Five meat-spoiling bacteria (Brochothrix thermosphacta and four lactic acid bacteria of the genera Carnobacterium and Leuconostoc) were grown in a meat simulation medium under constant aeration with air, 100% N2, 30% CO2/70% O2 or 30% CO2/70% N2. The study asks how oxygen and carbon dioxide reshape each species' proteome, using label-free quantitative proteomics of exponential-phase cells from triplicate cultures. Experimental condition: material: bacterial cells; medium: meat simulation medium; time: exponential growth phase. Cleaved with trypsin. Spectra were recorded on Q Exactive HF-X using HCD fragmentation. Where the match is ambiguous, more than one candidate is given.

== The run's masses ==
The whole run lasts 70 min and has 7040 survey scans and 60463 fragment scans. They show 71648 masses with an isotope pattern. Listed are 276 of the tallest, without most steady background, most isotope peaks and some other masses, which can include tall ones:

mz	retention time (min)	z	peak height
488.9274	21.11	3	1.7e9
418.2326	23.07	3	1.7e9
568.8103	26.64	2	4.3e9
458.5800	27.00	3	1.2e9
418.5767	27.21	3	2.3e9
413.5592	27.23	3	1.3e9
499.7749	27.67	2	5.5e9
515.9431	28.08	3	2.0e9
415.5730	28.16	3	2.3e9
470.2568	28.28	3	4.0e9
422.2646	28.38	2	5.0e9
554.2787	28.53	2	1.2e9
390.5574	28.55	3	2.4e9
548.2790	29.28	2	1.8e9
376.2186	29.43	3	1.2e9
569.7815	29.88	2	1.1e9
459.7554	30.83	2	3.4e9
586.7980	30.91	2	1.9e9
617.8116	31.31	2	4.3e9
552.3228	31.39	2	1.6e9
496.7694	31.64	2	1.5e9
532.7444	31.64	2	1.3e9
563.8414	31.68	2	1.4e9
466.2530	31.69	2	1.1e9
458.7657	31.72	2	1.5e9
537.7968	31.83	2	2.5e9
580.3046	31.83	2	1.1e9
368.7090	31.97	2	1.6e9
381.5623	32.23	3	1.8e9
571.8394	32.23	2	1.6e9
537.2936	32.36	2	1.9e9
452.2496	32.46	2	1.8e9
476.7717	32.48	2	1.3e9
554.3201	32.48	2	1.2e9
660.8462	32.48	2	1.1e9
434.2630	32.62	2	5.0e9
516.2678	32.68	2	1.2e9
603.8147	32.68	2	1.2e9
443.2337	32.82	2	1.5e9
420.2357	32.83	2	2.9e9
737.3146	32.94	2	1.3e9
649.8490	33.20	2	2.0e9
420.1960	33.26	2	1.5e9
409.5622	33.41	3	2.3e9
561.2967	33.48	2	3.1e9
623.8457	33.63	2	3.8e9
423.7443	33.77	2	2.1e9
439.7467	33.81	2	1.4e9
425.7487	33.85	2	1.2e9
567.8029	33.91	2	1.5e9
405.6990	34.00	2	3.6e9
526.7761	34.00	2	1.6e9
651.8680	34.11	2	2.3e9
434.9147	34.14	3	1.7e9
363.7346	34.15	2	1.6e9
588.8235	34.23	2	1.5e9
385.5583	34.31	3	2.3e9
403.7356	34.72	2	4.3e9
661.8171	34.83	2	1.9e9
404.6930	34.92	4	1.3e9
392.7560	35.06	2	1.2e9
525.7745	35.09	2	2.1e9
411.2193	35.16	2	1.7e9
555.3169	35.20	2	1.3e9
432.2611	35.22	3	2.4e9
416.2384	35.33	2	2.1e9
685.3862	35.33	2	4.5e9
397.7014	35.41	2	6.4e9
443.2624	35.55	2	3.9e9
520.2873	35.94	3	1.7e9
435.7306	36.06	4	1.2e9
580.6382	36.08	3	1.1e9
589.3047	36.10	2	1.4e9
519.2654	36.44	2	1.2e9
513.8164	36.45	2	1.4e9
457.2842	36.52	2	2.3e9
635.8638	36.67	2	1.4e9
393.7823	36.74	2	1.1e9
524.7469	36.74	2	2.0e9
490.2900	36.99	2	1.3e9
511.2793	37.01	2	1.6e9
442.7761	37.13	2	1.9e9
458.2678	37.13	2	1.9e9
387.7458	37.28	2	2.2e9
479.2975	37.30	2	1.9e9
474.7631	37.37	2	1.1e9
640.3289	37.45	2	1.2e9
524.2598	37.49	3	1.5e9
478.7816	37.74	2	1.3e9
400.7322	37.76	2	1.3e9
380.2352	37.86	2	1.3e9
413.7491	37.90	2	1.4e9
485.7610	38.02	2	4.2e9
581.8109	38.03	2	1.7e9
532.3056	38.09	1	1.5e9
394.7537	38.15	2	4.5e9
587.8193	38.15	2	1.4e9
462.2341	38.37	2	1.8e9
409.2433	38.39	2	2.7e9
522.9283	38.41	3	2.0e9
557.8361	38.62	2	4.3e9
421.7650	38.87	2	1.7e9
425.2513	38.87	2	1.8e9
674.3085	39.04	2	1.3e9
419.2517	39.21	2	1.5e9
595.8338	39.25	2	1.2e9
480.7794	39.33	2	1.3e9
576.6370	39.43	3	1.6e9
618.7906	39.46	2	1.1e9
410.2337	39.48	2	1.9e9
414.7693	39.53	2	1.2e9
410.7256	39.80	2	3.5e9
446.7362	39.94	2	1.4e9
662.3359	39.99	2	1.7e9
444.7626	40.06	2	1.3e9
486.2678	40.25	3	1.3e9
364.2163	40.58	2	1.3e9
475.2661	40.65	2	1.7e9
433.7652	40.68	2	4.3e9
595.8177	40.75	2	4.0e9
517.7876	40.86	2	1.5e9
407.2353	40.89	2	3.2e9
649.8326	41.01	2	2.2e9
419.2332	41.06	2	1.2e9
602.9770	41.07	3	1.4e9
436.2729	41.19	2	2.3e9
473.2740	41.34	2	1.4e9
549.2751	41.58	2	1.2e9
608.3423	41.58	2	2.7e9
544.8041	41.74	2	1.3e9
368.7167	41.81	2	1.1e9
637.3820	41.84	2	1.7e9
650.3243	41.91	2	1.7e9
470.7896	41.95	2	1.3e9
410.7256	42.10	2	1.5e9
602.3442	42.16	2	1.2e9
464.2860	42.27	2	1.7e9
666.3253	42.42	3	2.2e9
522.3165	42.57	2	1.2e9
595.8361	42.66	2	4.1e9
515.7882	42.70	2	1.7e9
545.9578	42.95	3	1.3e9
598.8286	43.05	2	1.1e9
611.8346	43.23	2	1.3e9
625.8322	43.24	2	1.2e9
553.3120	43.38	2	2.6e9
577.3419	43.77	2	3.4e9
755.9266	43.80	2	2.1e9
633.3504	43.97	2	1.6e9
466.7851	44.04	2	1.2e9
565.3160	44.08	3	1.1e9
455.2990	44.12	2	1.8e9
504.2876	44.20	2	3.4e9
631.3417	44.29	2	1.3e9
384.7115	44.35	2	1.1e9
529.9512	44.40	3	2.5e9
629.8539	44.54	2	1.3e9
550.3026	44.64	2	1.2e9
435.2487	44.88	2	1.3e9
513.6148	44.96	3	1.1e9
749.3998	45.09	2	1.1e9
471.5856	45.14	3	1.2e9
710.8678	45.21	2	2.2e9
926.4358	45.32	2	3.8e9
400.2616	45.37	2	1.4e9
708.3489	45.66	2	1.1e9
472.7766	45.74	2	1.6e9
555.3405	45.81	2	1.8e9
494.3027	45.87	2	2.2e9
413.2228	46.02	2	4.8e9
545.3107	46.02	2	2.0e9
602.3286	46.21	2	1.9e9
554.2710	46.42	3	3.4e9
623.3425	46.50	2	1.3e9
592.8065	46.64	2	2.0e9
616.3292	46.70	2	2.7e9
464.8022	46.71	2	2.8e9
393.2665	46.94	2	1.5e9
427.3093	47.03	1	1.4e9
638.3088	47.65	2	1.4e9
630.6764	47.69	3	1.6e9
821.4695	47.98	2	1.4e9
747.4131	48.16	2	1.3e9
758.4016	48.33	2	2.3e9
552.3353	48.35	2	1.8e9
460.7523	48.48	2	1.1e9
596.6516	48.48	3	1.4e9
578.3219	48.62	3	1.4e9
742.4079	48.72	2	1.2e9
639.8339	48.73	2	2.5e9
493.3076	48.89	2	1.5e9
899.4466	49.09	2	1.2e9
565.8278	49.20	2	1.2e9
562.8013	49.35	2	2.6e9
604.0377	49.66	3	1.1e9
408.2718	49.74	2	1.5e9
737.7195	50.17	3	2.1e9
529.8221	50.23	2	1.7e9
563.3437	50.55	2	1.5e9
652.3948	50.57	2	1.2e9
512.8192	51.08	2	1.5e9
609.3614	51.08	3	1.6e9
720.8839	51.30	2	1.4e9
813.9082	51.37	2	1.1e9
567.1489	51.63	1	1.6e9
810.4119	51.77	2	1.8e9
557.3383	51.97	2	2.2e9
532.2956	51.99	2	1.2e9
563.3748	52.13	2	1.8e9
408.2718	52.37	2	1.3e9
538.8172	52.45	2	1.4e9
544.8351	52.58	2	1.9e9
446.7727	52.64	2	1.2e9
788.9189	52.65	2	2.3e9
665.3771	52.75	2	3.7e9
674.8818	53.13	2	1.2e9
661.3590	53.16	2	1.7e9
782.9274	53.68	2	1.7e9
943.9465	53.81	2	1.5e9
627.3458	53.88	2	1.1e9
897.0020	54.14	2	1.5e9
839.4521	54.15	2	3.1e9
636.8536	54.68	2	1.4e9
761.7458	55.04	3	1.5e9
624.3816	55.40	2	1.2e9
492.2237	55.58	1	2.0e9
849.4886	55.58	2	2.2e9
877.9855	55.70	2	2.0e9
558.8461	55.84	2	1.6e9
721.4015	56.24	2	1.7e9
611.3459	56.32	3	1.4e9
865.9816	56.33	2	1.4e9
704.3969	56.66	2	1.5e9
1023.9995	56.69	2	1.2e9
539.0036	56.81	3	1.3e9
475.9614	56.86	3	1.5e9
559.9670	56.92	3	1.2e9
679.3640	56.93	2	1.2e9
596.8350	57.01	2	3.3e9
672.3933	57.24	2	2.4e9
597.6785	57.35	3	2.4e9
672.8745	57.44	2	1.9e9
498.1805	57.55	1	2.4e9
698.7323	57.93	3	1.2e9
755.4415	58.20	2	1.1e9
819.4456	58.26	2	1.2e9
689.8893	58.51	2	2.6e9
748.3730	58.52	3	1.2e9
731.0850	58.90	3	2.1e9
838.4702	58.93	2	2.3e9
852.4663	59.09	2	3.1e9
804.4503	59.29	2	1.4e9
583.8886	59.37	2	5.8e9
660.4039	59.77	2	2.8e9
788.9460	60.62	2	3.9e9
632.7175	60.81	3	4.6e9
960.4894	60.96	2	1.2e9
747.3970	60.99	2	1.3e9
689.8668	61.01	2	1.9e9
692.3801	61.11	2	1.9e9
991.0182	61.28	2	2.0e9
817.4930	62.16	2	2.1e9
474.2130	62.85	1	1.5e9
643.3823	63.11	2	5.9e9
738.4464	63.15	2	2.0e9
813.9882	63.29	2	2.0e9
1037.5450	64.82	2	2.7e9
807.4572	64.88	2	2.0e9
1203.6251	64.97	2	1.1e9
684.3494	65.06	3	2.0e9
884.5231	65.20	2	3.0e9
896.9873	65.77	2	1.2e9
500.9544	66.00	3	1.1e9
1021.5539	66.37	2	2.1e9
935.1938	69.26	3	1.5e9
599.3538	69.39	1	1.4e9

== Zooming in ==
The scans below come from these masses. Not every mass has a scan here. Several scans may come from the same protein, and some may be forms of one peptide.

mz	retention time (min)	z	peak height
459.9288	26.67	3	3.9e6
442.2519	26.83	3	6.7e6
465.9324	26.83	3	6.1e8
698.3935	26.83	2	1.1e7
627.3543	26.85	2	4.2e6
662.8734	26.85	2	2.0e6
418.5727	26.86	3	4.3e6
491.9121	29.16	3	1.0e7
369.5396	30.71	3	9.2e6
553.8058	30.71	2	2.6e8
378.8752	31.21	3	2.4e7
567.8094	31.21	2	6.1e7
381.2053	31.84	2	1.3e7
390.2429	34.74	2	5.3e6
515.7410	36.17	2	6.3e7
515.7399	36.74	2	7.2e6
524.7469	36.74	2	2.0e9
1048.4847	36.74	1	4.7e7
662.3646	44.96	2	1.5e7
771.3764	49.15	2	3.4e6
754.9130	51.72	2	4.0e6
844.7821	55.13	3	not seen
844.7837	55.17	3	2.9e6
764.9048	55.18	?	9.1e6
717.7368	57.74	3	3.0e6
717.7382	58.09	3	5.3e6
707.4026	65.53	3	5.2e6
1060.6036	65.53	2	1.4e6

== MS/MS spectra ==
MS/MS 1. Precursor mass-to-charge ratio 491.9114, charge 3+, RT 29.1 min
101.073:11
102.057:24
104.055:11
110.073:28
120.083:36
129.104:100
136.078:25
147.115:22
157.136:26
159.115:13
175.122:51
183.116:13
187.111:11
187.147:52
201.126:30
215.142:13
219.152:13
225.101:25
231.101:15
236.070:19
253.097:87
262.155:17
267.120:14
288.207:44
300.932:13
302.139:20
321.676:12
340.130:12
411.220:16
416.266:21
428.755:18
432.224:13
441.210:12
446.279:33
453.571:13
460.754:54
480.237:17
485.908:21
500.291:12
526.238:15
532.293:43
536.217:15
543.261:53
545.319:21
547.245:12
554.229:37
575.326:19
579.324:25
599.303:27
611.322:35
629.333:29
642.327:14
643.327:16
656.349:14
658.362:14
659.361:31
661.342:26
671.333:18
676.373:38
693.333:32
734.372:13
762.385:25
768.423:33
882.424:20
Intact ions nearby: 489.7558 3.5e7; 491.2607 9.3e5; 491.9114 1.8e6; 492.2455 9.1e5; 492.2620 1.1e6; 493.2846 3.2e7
Fragment ions: 175.122 (y1 +R); 288.207 (y2 +I); 693.333 (y5 +EM[Oxidation]E); 411.220 (y6++ +K); 460.754 (y7++ +V); 611.322 (y10++ +SVD); 453.571 (y11+++ +H); 253.097 (b2 +DH); 340.130 (b3 +S); 554.229 (b5 +VD); 500.291 (y4-CH4SO); 629.333 (y5-CH4SO); 428.755 (y7-CH4SO++); 579.324 (y10-CH4SO++); 671.333 (y11-NH3++); 536.217 (b5-H2O); 225.101 (a2); 485.908 (precursor-H2O+++); 302.139 (internal-SVD); 102.057 (immonium E); 104.055 (immonium M); 110.073 (immonium H)
Candidate sequences:
* DHSVDVKEM[Oxidation]EIR (99%)
From: Alcohol dehydrogenase (adhP, A0A2X0PXZ1)

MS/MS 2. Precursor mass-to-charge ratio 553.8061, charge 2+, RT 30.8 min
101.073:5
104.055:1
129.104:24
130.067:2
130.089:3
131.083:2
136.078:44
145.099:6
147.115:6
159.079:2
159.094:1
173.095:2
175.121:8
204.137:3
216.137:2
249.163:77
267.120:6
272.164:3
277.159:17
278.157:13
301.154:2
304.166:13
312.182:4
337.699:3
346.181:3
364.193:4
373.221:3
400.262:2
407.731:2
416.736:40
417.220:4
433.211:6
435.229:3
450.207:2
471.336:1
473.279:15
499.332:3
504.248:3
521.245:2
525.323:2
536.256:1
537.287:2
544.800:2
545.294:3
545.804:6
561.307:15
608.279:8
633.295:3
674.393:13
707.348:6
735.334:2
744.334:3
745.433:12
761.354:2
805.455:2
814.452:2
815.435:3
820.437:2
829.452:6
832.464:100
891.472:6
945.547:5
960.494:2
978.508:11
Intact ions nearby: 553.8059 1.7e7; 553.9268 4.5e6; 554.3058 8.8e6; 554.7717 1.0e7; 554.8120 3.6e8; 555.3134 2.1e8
Fragment ions: 147.115 (y1 +K); 278.157 (y2 +M); 450.207 (y4 +GD); 521.245 (y5 +A); 608.279 (y6 +S); 707.348 (y7 +V); 820.437 (y8 +L); 891.472 (y9 +A); 978.508 (y10 +S); 216.137 (b2 +KS); 400.262 (b4 +AL); 499.332 (b5 +V); 829.452 (b9); 960.494 (b10 +M); 129.104 (y1-H2O); 130.089 (y1-NH3); 471.336 (a5); 544.800 (precursor-H2O++); 545.294 (precursor-NH3++); 104.055 (immonium M)
Candidate sequences:
* KSALVSAGDMK (90%)
From: Large ribosomal subunit protein bL35 (rpmI, A0A1D2KL98)

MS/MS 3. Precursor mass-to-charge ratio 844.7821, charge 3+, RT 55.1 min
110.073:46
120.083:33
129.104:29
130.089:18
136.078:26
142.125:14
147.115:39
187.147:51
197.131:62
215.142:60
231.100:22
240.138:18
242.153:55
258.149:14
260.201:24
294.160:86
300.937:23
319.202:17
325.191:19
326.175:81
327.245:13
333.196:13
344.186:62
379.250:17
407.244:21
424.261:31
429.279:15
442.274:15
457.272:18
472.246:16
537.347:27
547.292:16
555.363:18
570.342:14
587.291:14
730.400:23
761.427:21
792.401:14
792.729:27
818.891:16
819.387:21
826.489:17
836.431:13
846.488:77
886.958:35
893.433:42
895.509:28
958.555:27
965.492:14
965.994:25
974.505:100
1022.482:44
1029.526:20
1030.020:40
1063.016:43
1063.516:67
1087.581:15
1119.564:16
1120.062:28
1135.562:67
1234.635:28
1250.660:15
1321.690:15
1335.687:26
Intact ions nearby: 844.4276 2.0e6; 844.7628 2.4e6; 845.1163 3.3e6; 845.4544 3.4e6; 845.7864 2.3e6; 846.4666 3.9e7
Fragment ions: 147.115 (y1 +K); 547.292 (y5); 761.427 (y7 +TL); 974.505 (y16++); 215.142 (b2 +IT); 344.186 (b3 +E); 457.272 (b4 +I); 129.104 (y1-H2O); 130.089 (y1-NH3); 965.492 (y16-H2O++); 965.994 (y16-NH3++); 1029.526 (y17-H2O++); 1030.020 (y17-NH3++); 197.131 (b2-H2O); 326.175 (b3-H2O); 187.147 (a2); 429.279 (a4); 472.246 (internal-TEIQ); 110.073 (immonium H); 120.083 (immonium F); 136.078 (immonium Y)
Candidate sequences:
* ITEIQPWFNHTYQLTLTNNAK (90%)
From: DNA-binding response regulator (lytT, A0A1D2LYM7)

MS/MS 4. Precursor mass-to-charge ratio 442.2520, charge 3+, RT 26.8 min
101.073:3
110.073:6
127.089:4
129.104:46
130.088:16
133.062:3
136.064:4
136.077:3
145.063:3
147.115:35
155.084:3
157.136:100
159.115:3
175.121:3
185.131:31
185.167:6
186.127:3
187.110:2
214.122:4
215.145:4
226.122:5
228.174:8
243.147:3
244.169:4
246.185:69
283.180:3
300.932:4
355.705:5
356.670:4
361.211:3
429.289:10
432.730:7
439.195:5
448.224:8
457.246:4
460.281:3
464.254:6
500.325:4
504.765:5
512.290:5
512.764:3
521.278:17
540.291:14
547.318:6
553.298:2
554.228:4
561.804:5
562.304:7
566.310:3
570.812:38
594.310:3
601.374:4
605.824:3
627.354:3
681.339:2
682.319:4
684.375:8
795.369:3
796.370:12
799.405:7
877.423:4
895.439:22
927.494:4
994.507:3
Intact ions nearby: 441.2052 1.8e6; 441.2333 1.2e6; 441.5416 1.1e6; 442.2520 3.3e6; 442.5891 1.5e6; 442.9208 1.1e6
Fragment ions: 147.115 (y1 +K); 246.185 (y2 +V); 361.211 (y3 +D); 460.281 (y4 +V); 547.318 (y5 +S); 684.375 (y6 +H); 799.405 (y7 +D); 927.494 (y8 +K); 464.254 (y8++); 521.278 (y9++ +N); 570.812 (y10++ +V); 627.354 (y11++ +I); 185.131 (b2 +AI); 540.291 (b10++); 129.104 (y1-H2O); 130.088 (y1-NH3); 228.174 (y2-H2O); 512.764 (y9-NH3++); 561.804 (y10-H2O++); 562.304 (y10-NH3++); 157.136 (a2); 159.115 (internal-SV-CO); 186.127 (internal-VN-CO); 187.110 (internal-SV); 214.122 (internal-VN); 243.147 (internal-NK); 457.246 (internal-VNKD); 110.073 (immonium H)
Candidate sequences:
* AIVNKDHSVDVK (99%)
From: Alcohol dehydrogenase (adhP, A0A2X0PXZ1)

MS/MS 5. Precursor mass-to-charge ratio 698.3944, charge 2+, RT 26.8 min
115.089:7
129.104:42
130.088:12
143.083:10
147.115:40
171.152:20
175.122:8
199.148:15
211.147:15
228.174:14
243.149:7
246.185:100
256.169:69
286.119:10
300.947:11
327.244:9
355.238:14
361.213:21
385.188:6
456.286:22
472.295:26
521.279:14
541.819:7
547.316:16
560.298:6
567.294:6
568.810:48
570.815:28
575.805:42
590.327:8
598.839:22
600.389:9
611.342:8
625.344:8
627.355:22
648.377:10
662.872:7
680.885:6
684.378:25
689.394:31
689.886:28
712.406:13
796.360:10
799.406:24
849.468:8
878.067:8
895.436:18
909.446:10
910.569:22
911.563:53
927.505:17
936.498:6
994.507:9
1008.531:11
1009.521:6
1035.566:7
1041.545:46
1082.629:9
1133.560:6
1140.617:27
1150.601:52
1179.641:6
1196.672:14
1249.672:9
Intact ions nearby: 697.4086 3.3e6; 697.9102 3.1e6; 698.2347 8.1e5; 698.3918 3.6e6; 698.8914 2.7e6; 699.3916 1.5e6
Against scan 4, the neutral mass is about 71.04 Da heavier. The two peak together, so the shorter may have broken off the longer in the ion source. Shared peaks include scan 4's y3, y5, y6, y7, y8, y9++, y10++ and y11++. Moved by the same mass, divided by the ion's charge: that scan's b2 to 256.169 (b3 here), b10++ to 575.805 (b11++ here).
Fragment ions: 147.115 (y1 +K); 246.185 (y2 +V); 361.213 (y3 +D); 547.316 (y5 +SV); 684.378 (y6 +H); 799.406 (y7 +D); 927.505 (y8 +K); 1041.545 (y9 +N); 521.279 (y9++); 1140.617 (y10 +V); 570.815 (y10++); 627.355 (y11++ +I); 662.872 (y12++ +A); 143.083 (b2 +AA); 256.169 (b3 +I); 355.238 (b4 +V); 712.406 (b7 +NKD); 849.468 (b8 +H); 936.498 (b9 +S); 1035.566 (b10 +V); 1150.601 (b11 +D); 575.805 (b11++); 1249.672 (b12 +V); 625.344 (b12++); 129.104 (y1-H2O); 130.088 (y1-NH3); 567.294 (b11-NH3++); 115.089 (a2); 228.174 (a3); 327.244 (a4); 689.394 (precursor-H2O++); 689.886 (precursor-NH3++); 243.149 (internal-NK)
Candidate sequences:
* AAIVNKDHSVDVK (99%)
From: Alcohol dehydrogenase (adhP, A0A2X0PXZ1)

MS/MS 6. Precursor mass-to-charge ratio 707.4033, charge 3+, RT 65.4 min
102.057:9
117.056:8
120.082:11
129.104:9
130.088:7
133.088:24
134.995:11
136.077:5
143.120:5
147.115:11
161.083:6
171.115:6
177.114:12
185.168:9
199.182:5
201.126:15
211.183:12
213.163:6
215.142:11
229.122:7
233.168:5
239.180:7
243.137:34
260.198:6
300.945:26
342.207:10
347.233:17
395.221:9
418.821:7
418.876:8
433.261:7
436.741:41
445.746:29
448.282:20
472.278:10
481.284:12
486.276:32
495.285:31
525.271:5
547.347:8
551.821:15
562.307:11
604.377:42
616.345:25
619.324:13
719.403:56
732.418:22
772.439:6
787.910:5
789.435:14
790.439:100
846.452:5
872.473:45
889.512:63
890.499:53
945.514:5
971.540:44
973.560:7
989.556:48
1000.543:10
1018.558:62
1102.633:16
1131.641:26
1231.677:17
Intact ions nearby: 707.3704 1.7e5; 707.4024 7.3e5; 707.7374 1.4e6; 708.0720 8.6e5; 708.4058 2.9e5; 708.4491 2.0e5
Fragment ions: 147.115 (y1 +K); 260.198 (y2 +L); 347.233 (y3 +S); 448.282 (y4 +T); 547.347 (y5 +V); 604.377 (y6 +G); 719.403 (y7 +D); 790.439 (y8 +A); 889.512 (y9 +V); 1018.558 (y10 +E); 1131.641 (y11 +I); 239.180 (b2 +[Delta:H(2)C(2)]-VL); 433.261 (b4 +GH); 562.307 (b5 +E); 619.324 (b6 +G); 732.418 (b7 +I); 789.435 (b8 +G); 395.221 (b8++); 445.746 (b9++ +T); 989.556 (b10 +V); 495.285 (b10++); 1102.633 (b11 +I); 551.821 (b11++); 1231.677 (b12 +E); 616.345 (b12++); 129.104 (y1-H2O); 130.088 (y1-NH3); 772.439 (y8-H2O); 1000.543 (y10-H2O); 872.473 (b9-H2O); 436.741 (b9-H2O++); 971.540 (b10-H2O); 486.276 (b10-H2O++); 211.183 (a2); 143.120 (internal-LG-CO); 171.115 (internal-LG); 185.168 (internal-VI-CO); 201.126 (internal-TV); 213.163 (internal-VI); 215.142 (internal-IE-CO); 229.122 (internal-EV); 243.137 (internal-IE); 342.207 (internal-VIE); 102.057 (immonium E)
Candidate sequences:
* [Delta:H(2)C(2)]-VLGHEGIGTVIEVADGVTSLK (60%)
From: Alcohol dehydrogenase (adhP, A0A2X0PXZ1), if the peptide is right

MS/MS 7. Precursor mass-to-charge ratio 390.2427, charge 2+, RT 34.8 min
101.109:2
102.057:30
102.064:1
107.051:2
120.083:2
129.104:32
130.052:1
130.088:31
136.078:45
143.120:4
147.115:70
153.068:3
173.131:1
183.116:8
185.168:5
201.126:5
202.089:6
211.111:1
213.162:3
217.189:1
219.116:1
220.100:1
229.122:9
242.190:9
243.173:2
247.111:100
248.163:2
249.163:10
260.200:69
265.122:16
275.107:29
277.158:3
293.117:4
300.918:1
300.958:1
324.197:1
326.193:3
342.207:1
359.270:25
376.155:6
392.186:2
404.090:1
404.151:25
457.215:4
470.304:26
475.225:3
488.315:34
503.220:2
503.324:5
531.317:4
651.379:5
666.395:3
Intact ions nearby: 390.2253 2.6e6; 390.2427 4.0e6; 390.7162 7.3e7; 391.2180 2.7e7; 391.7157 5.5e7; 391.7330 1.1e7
Fragment ions: 147.115 (y1 +K); 248.163 (y2 +T); 503.324 (y5 +AAL); 666.395 (y6 +Y); 277.158 (b2 +IY); 129.104 (y1-H2O); 130.088 (y1-NH3); 249.163 (a2); 101.109 (immonium K); 136.078 (immonium Y)
Candidate sequences:
* IYAALTK (90%)
From: DNA-binding response regulator (lytT, A0A1D2LYM7)

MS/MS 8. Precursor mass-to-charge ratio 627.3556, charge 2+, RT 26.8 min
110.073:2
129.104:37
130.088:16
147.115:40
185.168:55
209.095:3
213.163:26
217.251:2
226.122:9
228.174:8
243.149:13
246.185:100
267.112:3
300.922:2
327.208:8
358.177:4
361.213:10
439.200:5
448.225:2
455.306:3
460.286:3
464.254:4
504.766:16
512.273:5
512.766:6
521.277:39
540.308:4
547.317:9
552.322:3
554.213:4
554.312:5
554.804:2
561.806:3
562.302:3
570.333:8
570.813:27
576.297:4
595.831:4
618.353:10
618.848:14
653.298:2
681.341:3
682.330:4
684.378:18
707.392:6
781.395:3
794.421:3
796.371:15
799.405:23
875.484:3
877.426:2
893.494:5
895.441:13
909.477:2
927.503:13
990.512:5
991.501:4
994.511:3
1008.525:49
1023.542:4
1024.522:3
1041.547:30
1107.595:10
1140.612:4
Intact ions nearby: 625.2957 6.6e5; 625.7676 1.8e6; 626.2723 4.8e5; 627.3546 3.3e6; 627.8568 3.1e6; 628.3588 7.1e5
Relative to scan 4, the neutral mass is about 71.04 Da lighter. The two peak together, so the shorter may have broken off the longer in the ion source. The peaks in common include scan 4's y4, y5, y6, y7, y8, y8++, y9++ and y10++. Shifted by that mass, divided by the ion's charge: that scan's b10++ to 504.766 (b9++ here).
Fragment ions: 147.115 (y1 +K); 246.185 (y2 +V); 361.213 (y3 +D); 460.286 (y4 +V); 547.317 (y5 +S); 684.378 (y6 +H); 799.405 (y7 +D); 927.503 (y8 +K); 464.254 (y8++); 1041.547 (y9 +N); 521.277 (y9++); 1140.612 (y10 +V); 570.813 (y10++); 213.163 (b2 +IV); 327.208 (b3 +N); 455.306 (b4 +K); 570.333 (b5 +D); 707.392 (b6 +H); 794.421 (b7 +S); 893.494 (b8 +V); 1008.525 (b9 +D); 504.766 (b9++); 1107.595 (b10 +V); 129.104 (y1-H2O); 130.088 (y1-NH3); 228.174 (y2-H2O); 781.395 (y7-H2O); 1023.542 (y9-H2O); 1024.522 (y9-NH3); 512.273 (y9-H2O++); 512.766 (y9-NH3++); 561.806 (y10-H2O++); 562.302 (y10-NH3++); 552.322 (b5-H2O); 875.484 (b8-H2O); 990.512 (b9-H2O); 991.501 (b9-NH3); 185.168 (a2); 618.353 (precursor-H2O++); 618.848 (precursor-NH3++); 243.149 (internal-NK); 358.177 (internal-NKD); 439.200 (internal-DHSV); 110.073 (immonium H)
Candidate sequences:
* IVNKDHSVDVK (99%)
From: Alcohol dehydrogenase (adhP, A0A2X0PXZ1)

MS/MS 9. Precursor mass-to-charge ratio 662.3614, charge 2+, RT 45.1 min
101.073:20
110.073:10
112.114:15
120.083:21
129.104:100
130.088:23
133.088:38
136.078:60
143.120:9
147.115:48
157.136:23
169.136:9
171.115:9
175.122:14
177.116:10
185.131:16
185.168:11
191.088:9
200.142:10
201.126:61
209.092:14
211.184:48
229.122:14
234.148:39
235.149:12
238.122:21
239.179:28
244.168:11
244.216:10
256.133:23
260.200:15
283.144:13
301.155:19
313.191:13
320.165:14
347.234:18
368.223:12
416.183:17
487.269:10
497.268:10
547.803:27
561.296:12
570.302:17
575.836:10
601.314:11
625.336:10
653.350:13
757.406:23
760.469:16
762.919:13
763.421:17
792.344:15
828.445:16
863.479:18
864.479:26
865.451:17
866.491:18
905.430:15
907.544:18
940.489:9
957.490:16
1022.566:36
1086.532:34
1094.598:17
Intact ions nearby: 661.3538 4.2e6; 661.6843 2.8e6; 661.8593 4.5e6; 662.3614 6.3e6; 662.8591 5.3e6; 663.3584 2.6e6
Fragment ions: none made
Candidate sequences: no peptide assigned

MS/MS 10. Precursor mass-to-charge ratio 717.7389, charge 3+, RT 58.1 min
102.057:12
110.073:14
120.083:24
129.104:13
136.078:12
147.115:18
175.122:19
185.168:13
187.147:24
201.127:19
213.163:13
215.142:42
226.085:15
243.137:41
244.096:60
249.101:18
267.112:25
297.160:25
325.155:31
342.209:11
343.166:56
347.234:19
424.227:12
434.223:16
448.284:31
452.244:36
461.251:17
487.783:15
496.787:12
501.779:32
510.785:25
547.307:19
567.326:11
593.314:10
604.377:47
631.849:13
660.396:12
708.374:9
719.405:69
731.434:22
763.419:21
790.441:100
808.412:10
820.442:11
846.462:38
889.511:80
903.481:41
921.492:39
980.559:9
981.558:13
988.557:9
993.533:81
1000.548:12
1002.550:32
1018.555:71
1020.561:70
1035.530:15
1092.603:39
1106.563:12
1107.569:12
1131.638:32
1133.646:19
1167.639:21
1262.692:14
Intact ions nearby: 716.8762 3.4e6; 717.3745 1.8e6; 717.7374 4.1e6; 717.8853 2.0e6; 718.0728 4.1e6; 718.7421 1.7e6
Fragment ions: 147.115 (y1 +K); 347.234 (y3 +SL); 448.284 (y4 +T); 604.377 (y6 +GV); 719.405 (y7 +D); 790.441 (y8 +A); 889.511 (y9 +V); 1018.555 (y10 +E); 1131.638 (y11 +I); 213.163 (b2 +VL); 593.314 (b5 +GH[Carbamidomethyl]E); 297.160 (b5++); 763.419 (b7 +GI); 820.442 (b8 +G); 921.492 (b9 +T); 461.251 (b9++); 1020.561 (b10 +V); 510.785 (b10++); 1133.646 (b11 +I); 567.326 (b11++); 1262.692 (b12 +E); 631.849 (b12++); 129.104 (y1-H2O); 1000.548 (y10-H2O); 903.481 (b9-H2O); 452.244 (b9-H2O++); 1002.550 (b10-H2O); 501.779 (b10-H2O++); 185.168 (a2); 201.127 (internal-TV); 215.142 (internal-IE-CO); 243.137 (internal-IE); 244.096 (internal-ADG); 342.209 (internal-VIE); 343.166 (internal-VADG); 102.057 (immonium E); 110.073 (immonium H)
Candidate sequences:
* VLGH[Carbamidomethyl]EGIGTVIEVADGVTSLK (60%)
* VLGHE[Carbamidomethyl]GIGTVIEVADGVTSLK (10%)
Positional isomers that this scan does not fully resolve.
From: Alcohol dehydrogenase (adhP, A0A2X0PXZ1), if the peptide is right

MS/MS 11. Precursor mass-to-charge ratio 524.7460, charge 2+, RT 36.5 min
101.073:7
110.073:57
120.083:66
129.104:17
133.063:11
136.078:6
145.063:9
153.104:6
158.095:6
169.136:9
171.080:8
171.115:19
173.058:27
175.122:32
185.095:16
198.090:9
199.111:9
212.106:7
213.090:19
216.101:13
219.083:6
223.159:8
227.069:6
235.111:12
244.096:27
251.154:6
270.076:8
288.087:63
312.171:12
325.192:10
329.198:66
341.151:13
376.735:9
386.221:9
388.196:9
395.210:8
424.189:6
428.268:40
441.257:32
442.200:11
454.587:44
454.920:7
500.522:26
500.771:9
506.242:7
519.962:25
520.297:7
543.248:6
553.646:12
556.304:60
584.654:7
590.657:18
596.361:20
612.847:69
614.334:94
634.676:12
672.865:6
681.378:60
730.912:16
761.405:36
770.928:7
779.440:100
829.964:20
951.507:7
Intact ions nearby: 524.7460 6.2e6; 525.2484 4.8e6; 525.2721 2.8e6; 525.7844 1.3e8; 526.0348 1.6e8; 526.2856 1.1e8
Fragment ions: 175.122 (y1 +R); 329.198 (y3 +PG); 428.268 (y4 +V); 614.334 (y6 +GE); 761.405 (y7 +F); 173.058 (b2 +DG); 288.087 (b3 +D); 158.095 (y1-NH3); 312.171 (y3-NH3); 270.076 (b3-H2O); 145.063 (a2); 120.083 (immonium F)
Candidate sequences:
* DGDFGEVPGR (99%)
From: Alcohol dehydrogenase (adhP, A0A2X0PXZ1)

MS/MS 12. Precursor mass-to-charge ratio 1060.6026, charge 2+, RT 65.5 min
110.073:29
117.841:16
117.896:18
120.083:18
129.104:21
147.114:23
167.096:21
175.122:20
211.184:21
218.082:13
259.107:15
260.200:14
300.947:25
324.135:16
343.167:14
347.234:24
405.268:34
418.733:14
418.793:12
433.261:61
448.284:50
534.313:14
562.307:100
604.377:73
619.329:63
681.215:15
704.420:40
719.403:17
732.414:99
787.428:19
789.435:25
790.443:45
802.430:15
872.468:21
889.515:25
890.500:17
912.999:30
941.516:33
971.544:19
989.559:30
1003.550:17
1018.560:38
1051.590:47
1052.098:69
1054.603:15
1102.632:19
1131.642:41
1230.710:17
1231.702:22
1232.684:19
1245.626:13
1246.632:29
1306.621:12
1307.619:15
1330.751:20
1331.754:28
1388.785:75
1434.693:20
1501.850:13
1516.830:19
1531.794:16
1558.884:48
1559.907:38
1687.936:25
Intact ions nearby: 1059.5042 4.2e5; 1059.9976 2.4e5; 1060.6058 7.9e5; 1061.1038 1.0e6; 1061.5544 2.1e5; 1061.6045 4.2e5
Fragment ions: 147.114 (y1 +K); 260.200 (y2 +L); 347.234 (y3 +S); 448.284 (y4 +T); 604.377 (y6 +GV); 719.403 (y7 +D); 790.443 (y8 +A); 889.515 (y9 +V); 1018.560 (y10 +E); 1131.642 (y11 +I); 1230.710 (y12 +V); 1331.754 (y13 +T); 1388.785 (y14 +G); 1501.850 (y15 +I); 1558.884 (y16 +G); 1687.936 (y17 +E); 912.999 (y18++ +H); 941.516 (y19++ +G); 433.261 (b4); 562.307 (b5 +E); 619.329 (b6 +G); 732.414 (b7 +I); 789.435 (b8 +G); 890.500 (b9 +T); 989.559 (b10 +V); 1102.632 (b11 +I); 1231.702 (b12 +E); 1330.751 (b13 +V); 1516.830 (b15 +AD); 787.428 (b16++ +G); 129.104 (y1-H2O); 872.468 (b9-H2O); 971.544 (b10-H2O); 211.184 (a2); 405.268 (a4); 534.313 (a5); 704.420 (a7); 1051.590 (precursor-H2O++); 1052.098 (precursor-NH3++); 324.135 (internal-GHE); 343.167 (internal-VADG); 110.073 (immonium H)
Candidate sequences:
* [Delta:H(2)C(2)]-VLGHEGIGTVIEVADGVTSLK (85%)
From: Alcohol dehydrogenase (adhP, A0A2X0PXZ1)

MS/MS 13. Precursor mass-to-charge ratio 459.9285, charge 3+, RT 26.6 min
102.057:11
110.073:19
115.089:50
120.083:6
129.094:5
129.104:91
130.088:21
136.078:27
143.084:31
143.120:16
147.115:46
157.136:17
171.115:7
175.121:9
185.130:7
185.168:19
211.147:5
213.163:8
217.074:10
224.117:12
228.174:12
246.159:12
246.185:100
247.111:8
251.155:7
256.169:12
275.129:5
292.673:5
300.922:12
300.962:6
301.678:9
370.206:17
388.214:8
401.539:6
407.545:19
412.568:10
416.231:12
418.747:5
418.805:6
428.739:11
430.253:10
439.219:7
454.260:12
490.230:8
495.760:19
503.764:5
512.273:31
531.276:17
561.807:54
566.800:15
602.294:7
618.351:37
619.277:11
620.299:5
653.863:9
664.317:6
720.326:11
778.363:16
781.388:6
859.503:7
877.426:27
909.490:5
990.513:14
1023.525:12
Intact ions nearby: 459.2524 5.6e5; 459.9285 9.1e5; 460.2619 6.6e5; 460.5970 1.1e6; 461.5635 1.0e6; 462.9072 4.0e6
Compared with scan 5, this peptide measures about 18.01 Da lighter. Recurring here: that scan's b2, b3, y1 and y2. Moved by the same mass, divided by the ion's charge: scan 5's b11++ to 566.800, y7 to 781.388, y8 to 909.490, y9 to 1023.525, y9++ to 512.273.
Fragment ions: 147.115 (y1 +K); 246.185 (y2 +V); 781.388 (y7); 909.490 (y8 +K); 1023.525 (y9 +N); 512.273 (y9++); 561.807 (y10++ +V); 618.351 (y11++ +I); 412.568 (y11+++); 653.863 (y12++ +A); 143.084 (b2 +AA); 256.169 (b3 +I); 416.231 (b8++); 566.800 (b11++ +SVD); 129.104 (y1-H2O); 130.088 (y1-NH3); 503.764 (y9-NH3++); 115.089 (a2); 228.174 (a3); 157.136 (internal-AI-CO); 185.130 (internal-AI); 185.168 (internal-IV-CO); 213.163 (internal-IV); 110.073 (immonium H)
Candidate sequences:
* AAIVNKD[Dehydrated]HSVDVK (65%)
* AAIVNKDHSVD[Dehydrated]VK (10%)
* AAIVNKDHS[Dehydrated]VDVK (10%)
Positional isomers that this scan does not fully resolve.
From: Alcohol dehydrogenase (adhP, A0A2X0PXZ1)

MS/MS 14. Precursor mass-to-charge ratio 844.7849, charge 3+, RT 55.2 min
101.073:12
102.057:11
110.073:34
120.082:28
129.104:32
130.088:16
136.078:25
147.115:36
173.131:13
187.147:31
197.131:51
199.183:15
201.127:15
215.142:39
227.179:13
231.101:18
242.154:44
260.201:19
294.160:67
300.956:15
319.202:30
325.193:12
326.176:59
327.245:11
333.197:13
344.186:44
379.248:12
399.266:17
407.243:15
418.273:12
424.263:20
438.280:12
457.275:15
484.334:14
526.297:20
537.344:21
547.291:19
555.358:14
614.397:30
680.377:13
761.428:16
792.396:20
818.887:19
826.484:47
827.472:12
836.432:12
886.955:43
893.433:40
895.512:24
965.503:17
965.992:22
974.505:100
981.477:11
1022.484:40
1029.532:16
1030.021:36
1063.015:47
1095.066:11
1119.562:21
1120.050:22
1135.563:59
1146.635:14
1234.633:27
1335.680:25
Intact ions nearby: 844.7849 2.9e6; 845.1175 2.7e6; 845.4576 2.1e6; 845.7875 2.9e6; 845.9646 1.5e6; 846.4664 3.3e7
Same precursor as scan 3 and at about the same time. The peaks in common include scan 3's b2, b3, b4, y1, y5, y7 and y16++.
Fragment ions: 147.115 (y1 +K); 547.291 (y5); 761.428 (y7 +TL); 974.505 (y16++); 1095.066 (y18++ +IQ); 215.142 (b2 +IT); 344.186 (b3 +E); 457.275 (b4 +I); 129.104 (y1-H2O); 130.088 (y1-NH3); 201.127 (y2-NH3); 965.503 (y16-H2O++); 965.992 (y16-NH3++); 1029.532 (y17-H2O++); 1030.021 (y17-NH3++); 197.131 (b2-H2O); 326.176 (b3-H2O); 187.147 (a2); 101.073 (immonium Q); 102.057 (immonium E); 110.073 (immonium H); 120.082 (immonium F); 136.078 (immonium Y)
Candidate sequences:
* ITEIQPWFNHTYQLTLTNNAK (90%)
From: DNA-binding response regulator (lytT, A0A1D2LYM7)

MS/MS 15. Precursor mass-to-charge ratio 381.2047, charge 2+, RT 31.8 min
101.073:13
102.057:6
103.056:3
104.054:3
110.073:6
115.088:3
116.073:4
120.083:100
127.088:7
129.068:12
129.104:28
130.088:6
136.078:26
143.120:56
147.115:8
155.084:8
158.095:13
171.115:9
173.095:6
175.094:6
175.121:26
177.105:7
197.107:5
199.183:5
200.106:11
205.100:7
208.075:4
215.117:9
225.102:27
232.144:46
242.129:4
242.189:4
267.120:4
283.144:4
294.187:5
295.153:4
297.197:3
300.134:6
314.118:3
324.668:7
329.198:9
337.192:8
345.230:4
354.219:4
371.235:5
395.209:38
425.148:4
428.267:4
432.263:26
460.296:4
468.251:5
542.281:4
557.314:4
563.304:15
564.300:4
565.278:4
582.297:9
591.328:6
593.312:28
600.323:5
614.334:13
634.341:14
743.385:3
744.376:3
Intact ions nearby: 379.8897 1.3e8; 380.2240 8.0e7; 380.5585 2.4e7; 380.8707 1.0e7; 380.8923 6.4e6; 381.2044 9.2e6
Compared with scan 11, the neutral mass is about 287.08 Da lighter. Recurring here: scan 11's y1, y3, y4 and y6.
Fragment ions: 175.121 (y1 +R); 232.144 (y2 +G); 329.198 (y3 +P); 428.267 (y4 +V); 557.314 (y5 +E); 614.334 (y6 +G); 205.100 (b2 +FG); 158.095 (y1-NH3); 215.117 (y2-NH3); 177.105 (a2); 102.057 (immonium E); 120.083 (immonium F)
Candidate sequences:
* FGEVPGR (99%)
From: Alcohol dehydrogenase (adhP, A0A2X0PXZ1)

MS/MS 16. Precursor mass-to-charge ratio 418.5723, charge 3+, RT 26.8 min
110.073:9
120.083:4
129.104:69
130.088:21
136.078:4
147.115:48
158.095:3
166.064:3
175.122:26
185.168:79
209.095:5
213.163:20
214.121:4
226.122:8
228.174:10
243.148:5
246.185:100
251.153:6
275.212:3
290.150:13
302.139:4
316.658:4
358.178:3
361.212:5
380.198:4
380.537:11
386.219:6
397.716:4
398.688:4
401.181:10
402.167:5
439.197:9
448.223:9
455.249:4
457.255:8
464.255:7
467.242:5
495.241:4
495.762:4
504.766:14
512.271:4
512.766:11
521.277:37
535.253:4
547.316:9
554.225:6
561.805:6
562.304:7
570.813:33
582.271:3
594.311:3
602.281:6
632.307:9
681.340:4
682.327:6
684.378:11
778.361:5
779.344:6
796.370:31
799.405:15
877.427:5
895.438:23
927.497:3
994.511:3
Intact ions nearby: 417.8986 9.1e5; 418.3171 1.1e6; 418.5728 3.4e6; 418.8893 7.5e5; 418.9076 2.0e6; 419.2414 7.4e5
The same neutral mass as scan 8, at another charge and at about the same time. Shared peaks include that scan's y3, y5, y6, y7, y8, y8++, y9++ and y10++.
Fragment ions: 147.115 (y1 +K); 246.185 (y2 +V); 361.212 (y3 +D); 547.316 (y5 +SV); 684.378 (y6 +H); 799.405 (y7 +D); 927.497 (y8 +K); 464.255 (y8++); 521.277 (y9++ +N); 570.813 (y10++ +V); 213.163 (b2 +IV); 397.716 (b7++); 504.766 (b9++ +VD); 129.104 (y1-H2O); 130.088 (y1-NH3); 228.174 (y2-H2O); 455.249 (y8-H2O++); 512.271 (y9-H2O++); 512.766 (y9-NH3++); 561.805 (y10-H2O++); 562.304 (y10-NH3++); 495.762 (b9-H2O++); 185.168 (a2); 214.121 (internal-VN); 243.148 (internal-NK); 302.139 (internal-SVD); 358.178 (internal-NKD); 439.197 (internal-DHSV); 495.241 (internal-NKDH); 110.073 (immonium H)
Candidate sequences:
* IVNKDHSVDVK (99%)
From: Alcohol dehydrogenase (adhP, A0A2X0PXZ1)

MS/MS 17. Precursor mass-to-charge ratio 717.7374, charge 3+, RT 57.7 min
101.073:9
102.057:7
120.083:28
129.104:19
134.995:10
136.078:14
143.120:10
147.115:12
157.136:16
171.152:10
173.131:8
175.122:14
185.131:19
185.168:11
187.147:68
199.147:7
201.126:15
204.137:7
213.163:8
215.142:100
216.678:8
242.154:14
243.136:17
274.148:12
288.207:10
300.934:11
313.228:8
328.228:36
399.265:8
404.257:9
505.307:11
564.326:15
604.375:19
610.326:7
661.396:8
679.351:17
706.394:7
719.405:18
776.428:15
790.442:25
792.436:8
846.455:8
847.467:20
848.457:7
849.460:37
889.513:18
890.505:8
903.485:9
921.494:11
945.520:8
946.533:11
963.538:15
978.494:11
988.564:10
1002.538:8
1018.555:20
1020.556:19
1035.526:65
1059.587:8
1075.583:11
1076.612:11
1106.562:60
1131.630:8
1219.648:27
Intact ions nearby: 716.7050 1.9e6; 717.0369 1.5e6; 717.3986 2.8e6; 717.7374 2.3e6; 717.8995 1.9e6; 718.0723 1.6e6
Fragment ions: none made
Candidate sequences: not identified

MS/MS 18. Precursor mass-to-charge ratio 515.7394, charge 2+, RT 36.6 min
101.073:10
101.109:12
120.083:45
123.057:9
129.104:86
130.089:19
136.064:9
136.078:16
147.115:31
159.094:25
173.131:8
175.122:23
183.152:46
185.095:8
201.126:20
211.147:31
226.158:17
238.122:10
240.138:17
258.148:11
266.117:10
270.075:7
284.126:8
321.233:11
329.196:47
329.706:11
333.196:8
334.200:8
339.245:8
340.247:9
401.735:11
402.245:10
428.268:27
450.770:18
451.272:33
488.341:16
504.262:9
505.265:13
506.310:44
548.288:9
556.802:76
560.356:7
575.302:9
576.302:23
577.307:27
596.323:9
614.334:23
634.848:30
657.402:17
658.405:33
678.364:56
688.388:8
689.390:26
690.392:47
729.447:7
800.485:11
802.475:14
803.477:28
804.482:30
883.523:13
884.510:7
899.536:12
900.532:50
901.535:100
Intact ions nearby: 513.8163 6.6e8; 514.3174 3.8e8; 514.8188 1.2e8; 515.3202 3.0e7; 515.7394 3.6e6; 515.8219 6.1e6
Fragment ions: 175.122 (y1 +R); 329.196 (y3 +PG); 428.268 (y4 +V); 614.334 (y6 +GE); 270.075 (b3 +D[Dehydrated]GD); 596.323 (y6-H2O); 120.083 (immonium F)
Candidate sequences:
* D[Dehydrated]GDFGEVPGR (20%)
* DGD[Dehydrated]FGEVPGR (20%)
Positional isomers that this scan does not fully resolve.
From: Alcohol dehydrogenase (adhP, A0A2X0PXZ1), if the peptide is right

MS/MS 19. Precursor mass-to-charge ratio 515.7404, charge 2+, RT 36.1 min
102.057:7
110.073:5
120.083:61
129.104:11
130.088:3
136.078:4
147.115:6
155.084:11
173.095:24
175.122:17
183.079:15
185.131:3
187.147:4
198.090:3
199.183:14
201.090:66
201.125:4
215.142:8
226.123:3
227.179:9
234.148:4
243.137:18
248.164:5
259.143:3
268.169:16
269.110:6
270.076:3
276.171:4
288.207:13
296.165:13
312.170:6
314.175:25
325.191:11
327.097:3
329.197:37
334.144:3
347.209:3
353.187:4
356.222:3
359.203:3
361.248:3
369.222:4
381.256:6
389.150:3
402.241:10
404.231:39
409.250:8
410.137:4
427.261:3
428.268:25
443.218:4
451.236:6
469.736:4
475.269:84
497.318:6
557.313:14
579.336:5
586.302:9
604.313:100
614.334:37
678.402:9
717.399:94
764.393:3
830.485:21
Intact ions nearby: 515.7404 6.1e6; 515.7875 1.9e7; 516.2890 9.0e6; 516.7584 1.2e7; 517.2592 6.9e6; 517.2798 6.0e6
Fragment ions: 175.122 (y1 +R); 329.197 (y3 +PG); 428.268 (y4 +V); 557.313 (y5 +E); 614.334 (y6 +G); 270.076 (b3 +D[Dehydrated]GD); 312.170 (y3-NH3); 334.144 (internal-FGE); 102.057 (immonium E); 120.083 (immonium F)
Candidate sequences:
* D[Dehydrated]GDFGEVPGR (45%)
* DGD[Dehydrated]FGEVPGR (40%)
Positional isomers that this scan does not fully resolve.
From: Alcohol dehydrogenase (adhP, A0A2X0PXZ1)

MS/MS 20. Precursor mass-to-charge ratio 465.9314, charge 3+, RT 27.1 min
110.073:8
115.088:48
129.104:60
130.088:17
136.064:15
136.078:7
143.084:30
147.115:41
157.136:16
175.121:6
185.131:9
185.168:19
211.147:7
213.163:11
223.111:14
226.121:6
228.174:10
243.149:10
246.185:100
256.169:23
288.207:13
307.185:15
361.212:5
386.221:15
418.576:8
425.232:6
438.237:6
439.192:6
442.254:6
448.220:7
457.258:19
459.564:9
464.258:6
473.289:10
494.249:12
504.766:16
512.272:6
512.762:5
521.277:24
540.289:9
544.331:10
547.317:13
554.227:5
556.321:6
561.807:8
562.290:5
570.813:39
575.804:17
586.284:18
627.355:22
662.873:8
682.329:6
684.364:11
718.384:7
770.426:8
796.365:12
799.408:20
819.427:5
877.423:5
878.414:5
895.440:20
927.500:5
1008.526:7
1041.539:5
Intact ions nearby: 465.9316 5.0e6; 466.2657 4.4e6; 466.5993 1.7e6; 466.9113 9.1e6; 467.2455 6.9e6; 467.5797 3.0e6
Same neutral mass as scan 5, in a different charge state and at about the same time. The peaks in common include scan 5's y5, y7, y8, y9, y9++, y10++, y11++ and y12++.
Fragment ions: 147.115 (y1 +K); 246.185 (y2 +V); 361.212 (y3 +D); 547.317 (y5 +SV); 799.408 (y7 +DH); 927.500 (y8 +K); 464.258 (y8++); 1041.539 (y9 +N); 521.277 (y9++); 570.813 (y10++ +V); 627.355 (y11++ +I); 418.576 (y11+++); 662.873 (y12++ +A); 442.254 (y12+++); 143.084 (b2 +AA); 256.169 (b3 +I); 575.804 (b11++); 129.104 (y1-H2O); 130.088 (y1-NH3); 512.272 (y9-H2O++); 512.762 (y9-NH3++); 561.807 (y10-H2O++); 115.088 (a2); 228.174 (a3); 157.136 (internal-AI-CO); 185.131 (internal-AI); 185.168 (internal-IV-CO); 213.163 (internal-IV); 243.149 (internal-NK); 110.073 (immonium H)
Candidate sequences:
* AAIVNKDHSVDVK (99%)
From: Alcohol dehydrogenase (adhP, A0A2X0PXZ1)

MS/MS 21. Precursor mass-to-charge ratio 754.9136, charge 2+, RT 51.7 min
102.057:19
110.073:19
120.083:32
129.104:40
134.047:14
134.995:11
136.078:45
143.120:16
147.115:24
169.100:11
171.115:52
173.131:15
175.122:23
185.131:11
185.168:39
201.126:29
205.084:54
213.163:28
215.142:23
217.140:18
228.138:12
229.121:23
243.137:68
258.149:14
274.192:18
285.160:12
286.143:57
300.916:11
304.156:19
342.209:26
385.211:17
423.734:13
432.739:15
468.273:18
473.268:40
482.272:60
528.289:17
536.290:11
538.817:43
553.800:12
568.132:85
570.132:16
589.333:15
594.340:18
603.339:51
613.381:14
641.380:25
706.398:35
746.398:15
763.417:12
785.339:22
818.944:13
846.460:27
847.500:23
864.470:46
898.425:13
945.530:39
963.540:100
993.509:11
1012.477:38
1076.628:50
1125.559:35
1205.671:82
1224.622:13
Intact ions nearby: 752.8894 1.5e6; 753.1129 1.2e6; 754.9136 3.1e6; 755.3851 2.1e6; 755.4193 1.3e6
Fragment ions: 134.047 (y1 +D); 205.084 (y2 +A); 304.156 (y3 +V); 746.398 (y7); 213.163 (b2 +VL); 536.290 (b5 +GHE); 706.398 (b7 +GI); 763.417 (b8 +G); 864.470 (b9 +T); 432.739 (b9++); 963.540 (b10 +V); 482.272 (b10++); 1076.628 (b11 +I); 538.817 (b11++); 1205.671 (b12 +E); 603.339 (b12++); 286.143 (y3-H2O); 846.460 (b9-H2O); 423.734 (b9-H2O++); 945.530 (b10-H2O); 473.268 (b10-H2O++); 594.340 (b12-H2O++); 185.168 (a2); 143.120 (internal-LG-CO); 171.115 (internal-LG); 173.131 (internal-TV-CO); 201.126 (internal-TV); 215.142 (internal-IE-CO); 228.138 (internal-GIG); 229.121 (internal-EV); 243.137 (internal-IE); 258.149 (internal-GTV); 342.209 (internal-VIE); 102.057 (immonium E); 110.073 (immonium H)
Candidate sequences:
* VLGHEGIGTVIEVAD (99%)
From: Alcohol dehydrogenase (adhP, A0A2X0PXZ1)

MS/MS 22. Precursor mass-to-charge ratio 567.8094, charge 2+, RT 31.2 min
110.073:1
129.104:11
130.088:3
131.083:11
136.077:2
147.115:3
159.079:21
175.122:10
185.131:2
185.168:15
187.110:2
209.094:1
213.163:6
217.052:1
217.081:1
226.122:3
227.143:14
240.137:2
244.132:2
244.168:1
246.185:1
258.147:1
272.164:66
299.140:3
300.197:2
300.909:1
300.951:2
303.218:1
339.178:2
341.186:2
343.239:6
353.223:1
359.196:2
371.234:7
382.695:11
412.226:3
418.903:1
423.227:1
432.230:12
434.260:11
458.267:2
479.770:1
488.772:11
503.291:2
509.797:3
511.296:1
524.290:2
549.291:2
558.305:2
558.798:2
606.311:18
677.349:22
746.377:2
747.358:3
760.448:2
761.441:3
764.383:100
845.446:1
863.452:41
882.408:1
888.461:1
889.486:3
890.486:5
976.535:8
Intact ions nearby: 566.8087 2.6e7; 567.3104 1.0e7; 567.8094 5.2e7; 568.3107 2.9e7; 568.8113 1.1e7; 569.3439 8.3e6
Fragment ions: 175.122 (y1 +R); 303.218 (y2 +K); 434.260 (y3 +M); 549.291 (y4 +D); 606.311 (y5 +G); 677.349 (y6 +A); 339.178 (y6++); 764.383 (y7 +S); 382.695 (y7++); 863.452 (y8 +V); 432.230 (y8++); 976.535 (y9 +L); 488.772 (y9++); 524.290 (y10++ +A); 159.079 (b2 +SA); 272.164 (b3 +L); 371.234 (b4 +V); 458.267 (b5 +S); 746.377 (y7-H2O); 747.358 (y7-NH3); 845.446 (y8-H2O); 423.227 (y8-H2O++); 479.770 (y9-H2O++); 353.223 (b4-H2O); 511.296 (b6-H2O); 131.083 (a2); 244.168 (a3); 343.239 (a4); 558.798 (precursor-H2O++); 185.131 (internal-AL); 185.168 (internal-LV-CO); 187.110 (internal-VS); 213.163 (internal-LV); 240.137 (internal-VSA-H2O); 258.147 (internal-VSA); 300.197 (internal-LVS)
Candidate sequences:
* SALVSAGDMKR (99%)
From: Large ribosomal subunit protein bL35 (rpmI, A0A1D2KL98)

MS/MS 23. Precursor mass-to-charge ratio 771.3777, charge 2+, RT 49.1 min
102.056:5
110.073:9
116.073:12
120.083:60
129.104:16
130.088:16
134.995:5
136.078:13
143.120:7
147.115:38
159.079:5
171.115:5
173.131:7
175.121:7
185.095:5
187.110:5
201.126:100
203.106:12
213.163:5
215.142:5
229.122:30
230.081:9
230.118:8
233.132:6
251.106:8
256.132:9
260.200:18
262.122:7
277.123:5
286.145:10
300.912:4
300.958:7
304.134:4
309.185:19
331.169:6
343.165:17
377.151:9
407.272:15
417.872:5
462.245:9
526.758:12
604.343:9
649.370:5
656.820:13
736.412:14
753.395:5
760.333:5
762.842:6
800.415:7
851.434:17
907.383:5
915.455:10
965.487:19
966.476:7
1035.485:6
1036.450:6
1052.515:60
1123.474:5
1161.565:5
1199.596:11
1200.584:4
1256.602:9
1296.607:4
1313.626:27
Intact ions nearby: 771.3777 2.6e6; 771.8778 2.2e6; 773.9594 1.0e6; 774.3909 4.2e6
Fragment ions: 147.115 (y1 +K); 260.200 (y2 +I); 407.272 (y3 +F); 649.370 (y5 +NQ); 736.412 (y6 +S); 851.434 (y7 +D); 965.487 (y8 +N); 1052.515 (y9 +S); 526.758 (y9++); 1199.596 (y10 +F); 1256.602 (y11 +G); 1313.626 (y12 +G); 229.122 (b2 +DI); 286.145 (b3 +G); 343.165 (b4 +G); 129.104 (y1-H2O); 130.088 (y1-NH3); 1035.485 (y9-NH3); 1296.607 (y12-NH3); 201.126 (a2); 143.120 (internal-IG-CO); 171.115 (internal-IG); 230.081 (internal-ND); 262.122 (internal-GGF); 120.083 (immonium F)
Candidate sequences:
* DIGGFSNDSNQFIK (99%)
From: Protein-tyrosine-phosphatase (CNY62_04300, A0A1D2L2Z5)

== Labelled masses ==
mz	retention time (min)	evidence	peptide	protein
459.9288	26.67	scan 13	AAIVNKD[Dehydrated]HSVDVK (site uncertain)	adhP
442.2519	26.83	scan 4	AIVNKDHSVDVK	adhP
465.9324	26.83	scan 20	AAIVNKDHSVDVK	adhP
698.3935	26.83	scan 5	AAIVNKDHSVDVK	adhP
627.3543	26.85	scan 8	IVNKDHSVDVK	adhP
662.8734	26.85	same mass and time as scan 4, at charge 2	AIVNKDHSVDVK	adhP
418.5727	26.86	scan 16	IVNKDHSVDVK	adhP
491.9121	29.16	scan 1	DHSVDVKEM[Oxidation]EIR	adhP
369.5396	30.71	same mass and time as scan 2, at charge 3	KSALVSAGDMK	rpmI
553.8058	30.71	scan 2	KSALVSAGDMK	rpmI
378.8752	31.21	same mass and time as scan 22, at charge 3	SALVSAGDMKR	rpmI
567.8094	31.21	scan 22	SALVSAGDMKR	rpmI
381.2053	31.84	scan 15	FGEVPGR	adhP
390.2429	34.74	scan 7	IYAALTK	lytT
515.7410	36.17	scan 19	D[Dehydrated]GDFGEVPGR (site uncertain)	adhP
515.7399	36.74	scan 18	D[Dehydrated]GDFGEVPGR (only a guess)	adhP, if the peptide is right
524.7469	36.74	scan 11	DGDFGEVPGR	adhP
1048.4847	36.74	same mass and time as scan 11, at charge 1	DGDFGEVPGR	adhP
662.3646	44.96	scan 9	unlabelled	-
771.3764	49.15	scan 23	DIGGFSNDSNQFIK	Protein-tyrosine-phosphatase (A0A1D2L2Z5)
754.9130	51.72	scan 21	VLGHEGIGTVIEVAD	adhP
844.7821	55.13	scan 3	ITEIQPWFNHTYQLTLTNNAK	lytT
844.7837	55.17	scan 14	ITEIQPWFNHTYQLTLTNNAK	lytT
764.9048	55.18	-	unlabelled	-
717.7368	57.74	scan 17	unlabelled	-
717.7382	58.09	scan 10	VLGH[Carbamidomethyl]EGIGTVIEVADGVTSLK (uncertain)	adhP, if the peptide is right
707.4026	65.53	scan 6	[Delta:H(2)C(2)]-VLGHEGIGTVIEVADGVTSLK (uncertain)	adhP, if the peptide is right
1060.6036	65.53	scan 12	[Delta:H(2)C(2)]-VLGHEGIGTVIEVADGVTSLK	adhP

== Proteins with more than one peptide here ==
- Scans 1, 4, 5, 8, 11, 12, 13, 15, 16, 19, 20 and 21: 8 peptides of Alcohol dehydrogenase (adhP, A0A2X0PXZ1). These scans cover residues 5-22 and 47-77 of its 338 residues. Scans 6, 10 and 18 may belong here too.
- Scans 2 and 22: 2 peptides of Large ribosomal subunit protein bL35 (rpmI, A0A1D2KL98). These scans cover residues 46-57 of its 66 residues.
- Scans 3, 7 and 14: 2 peptides of DNA-binding response regulator (lytT, A0A1D2LYM7). These scans cover residues 108-114 and 202-222 of its 239 residues.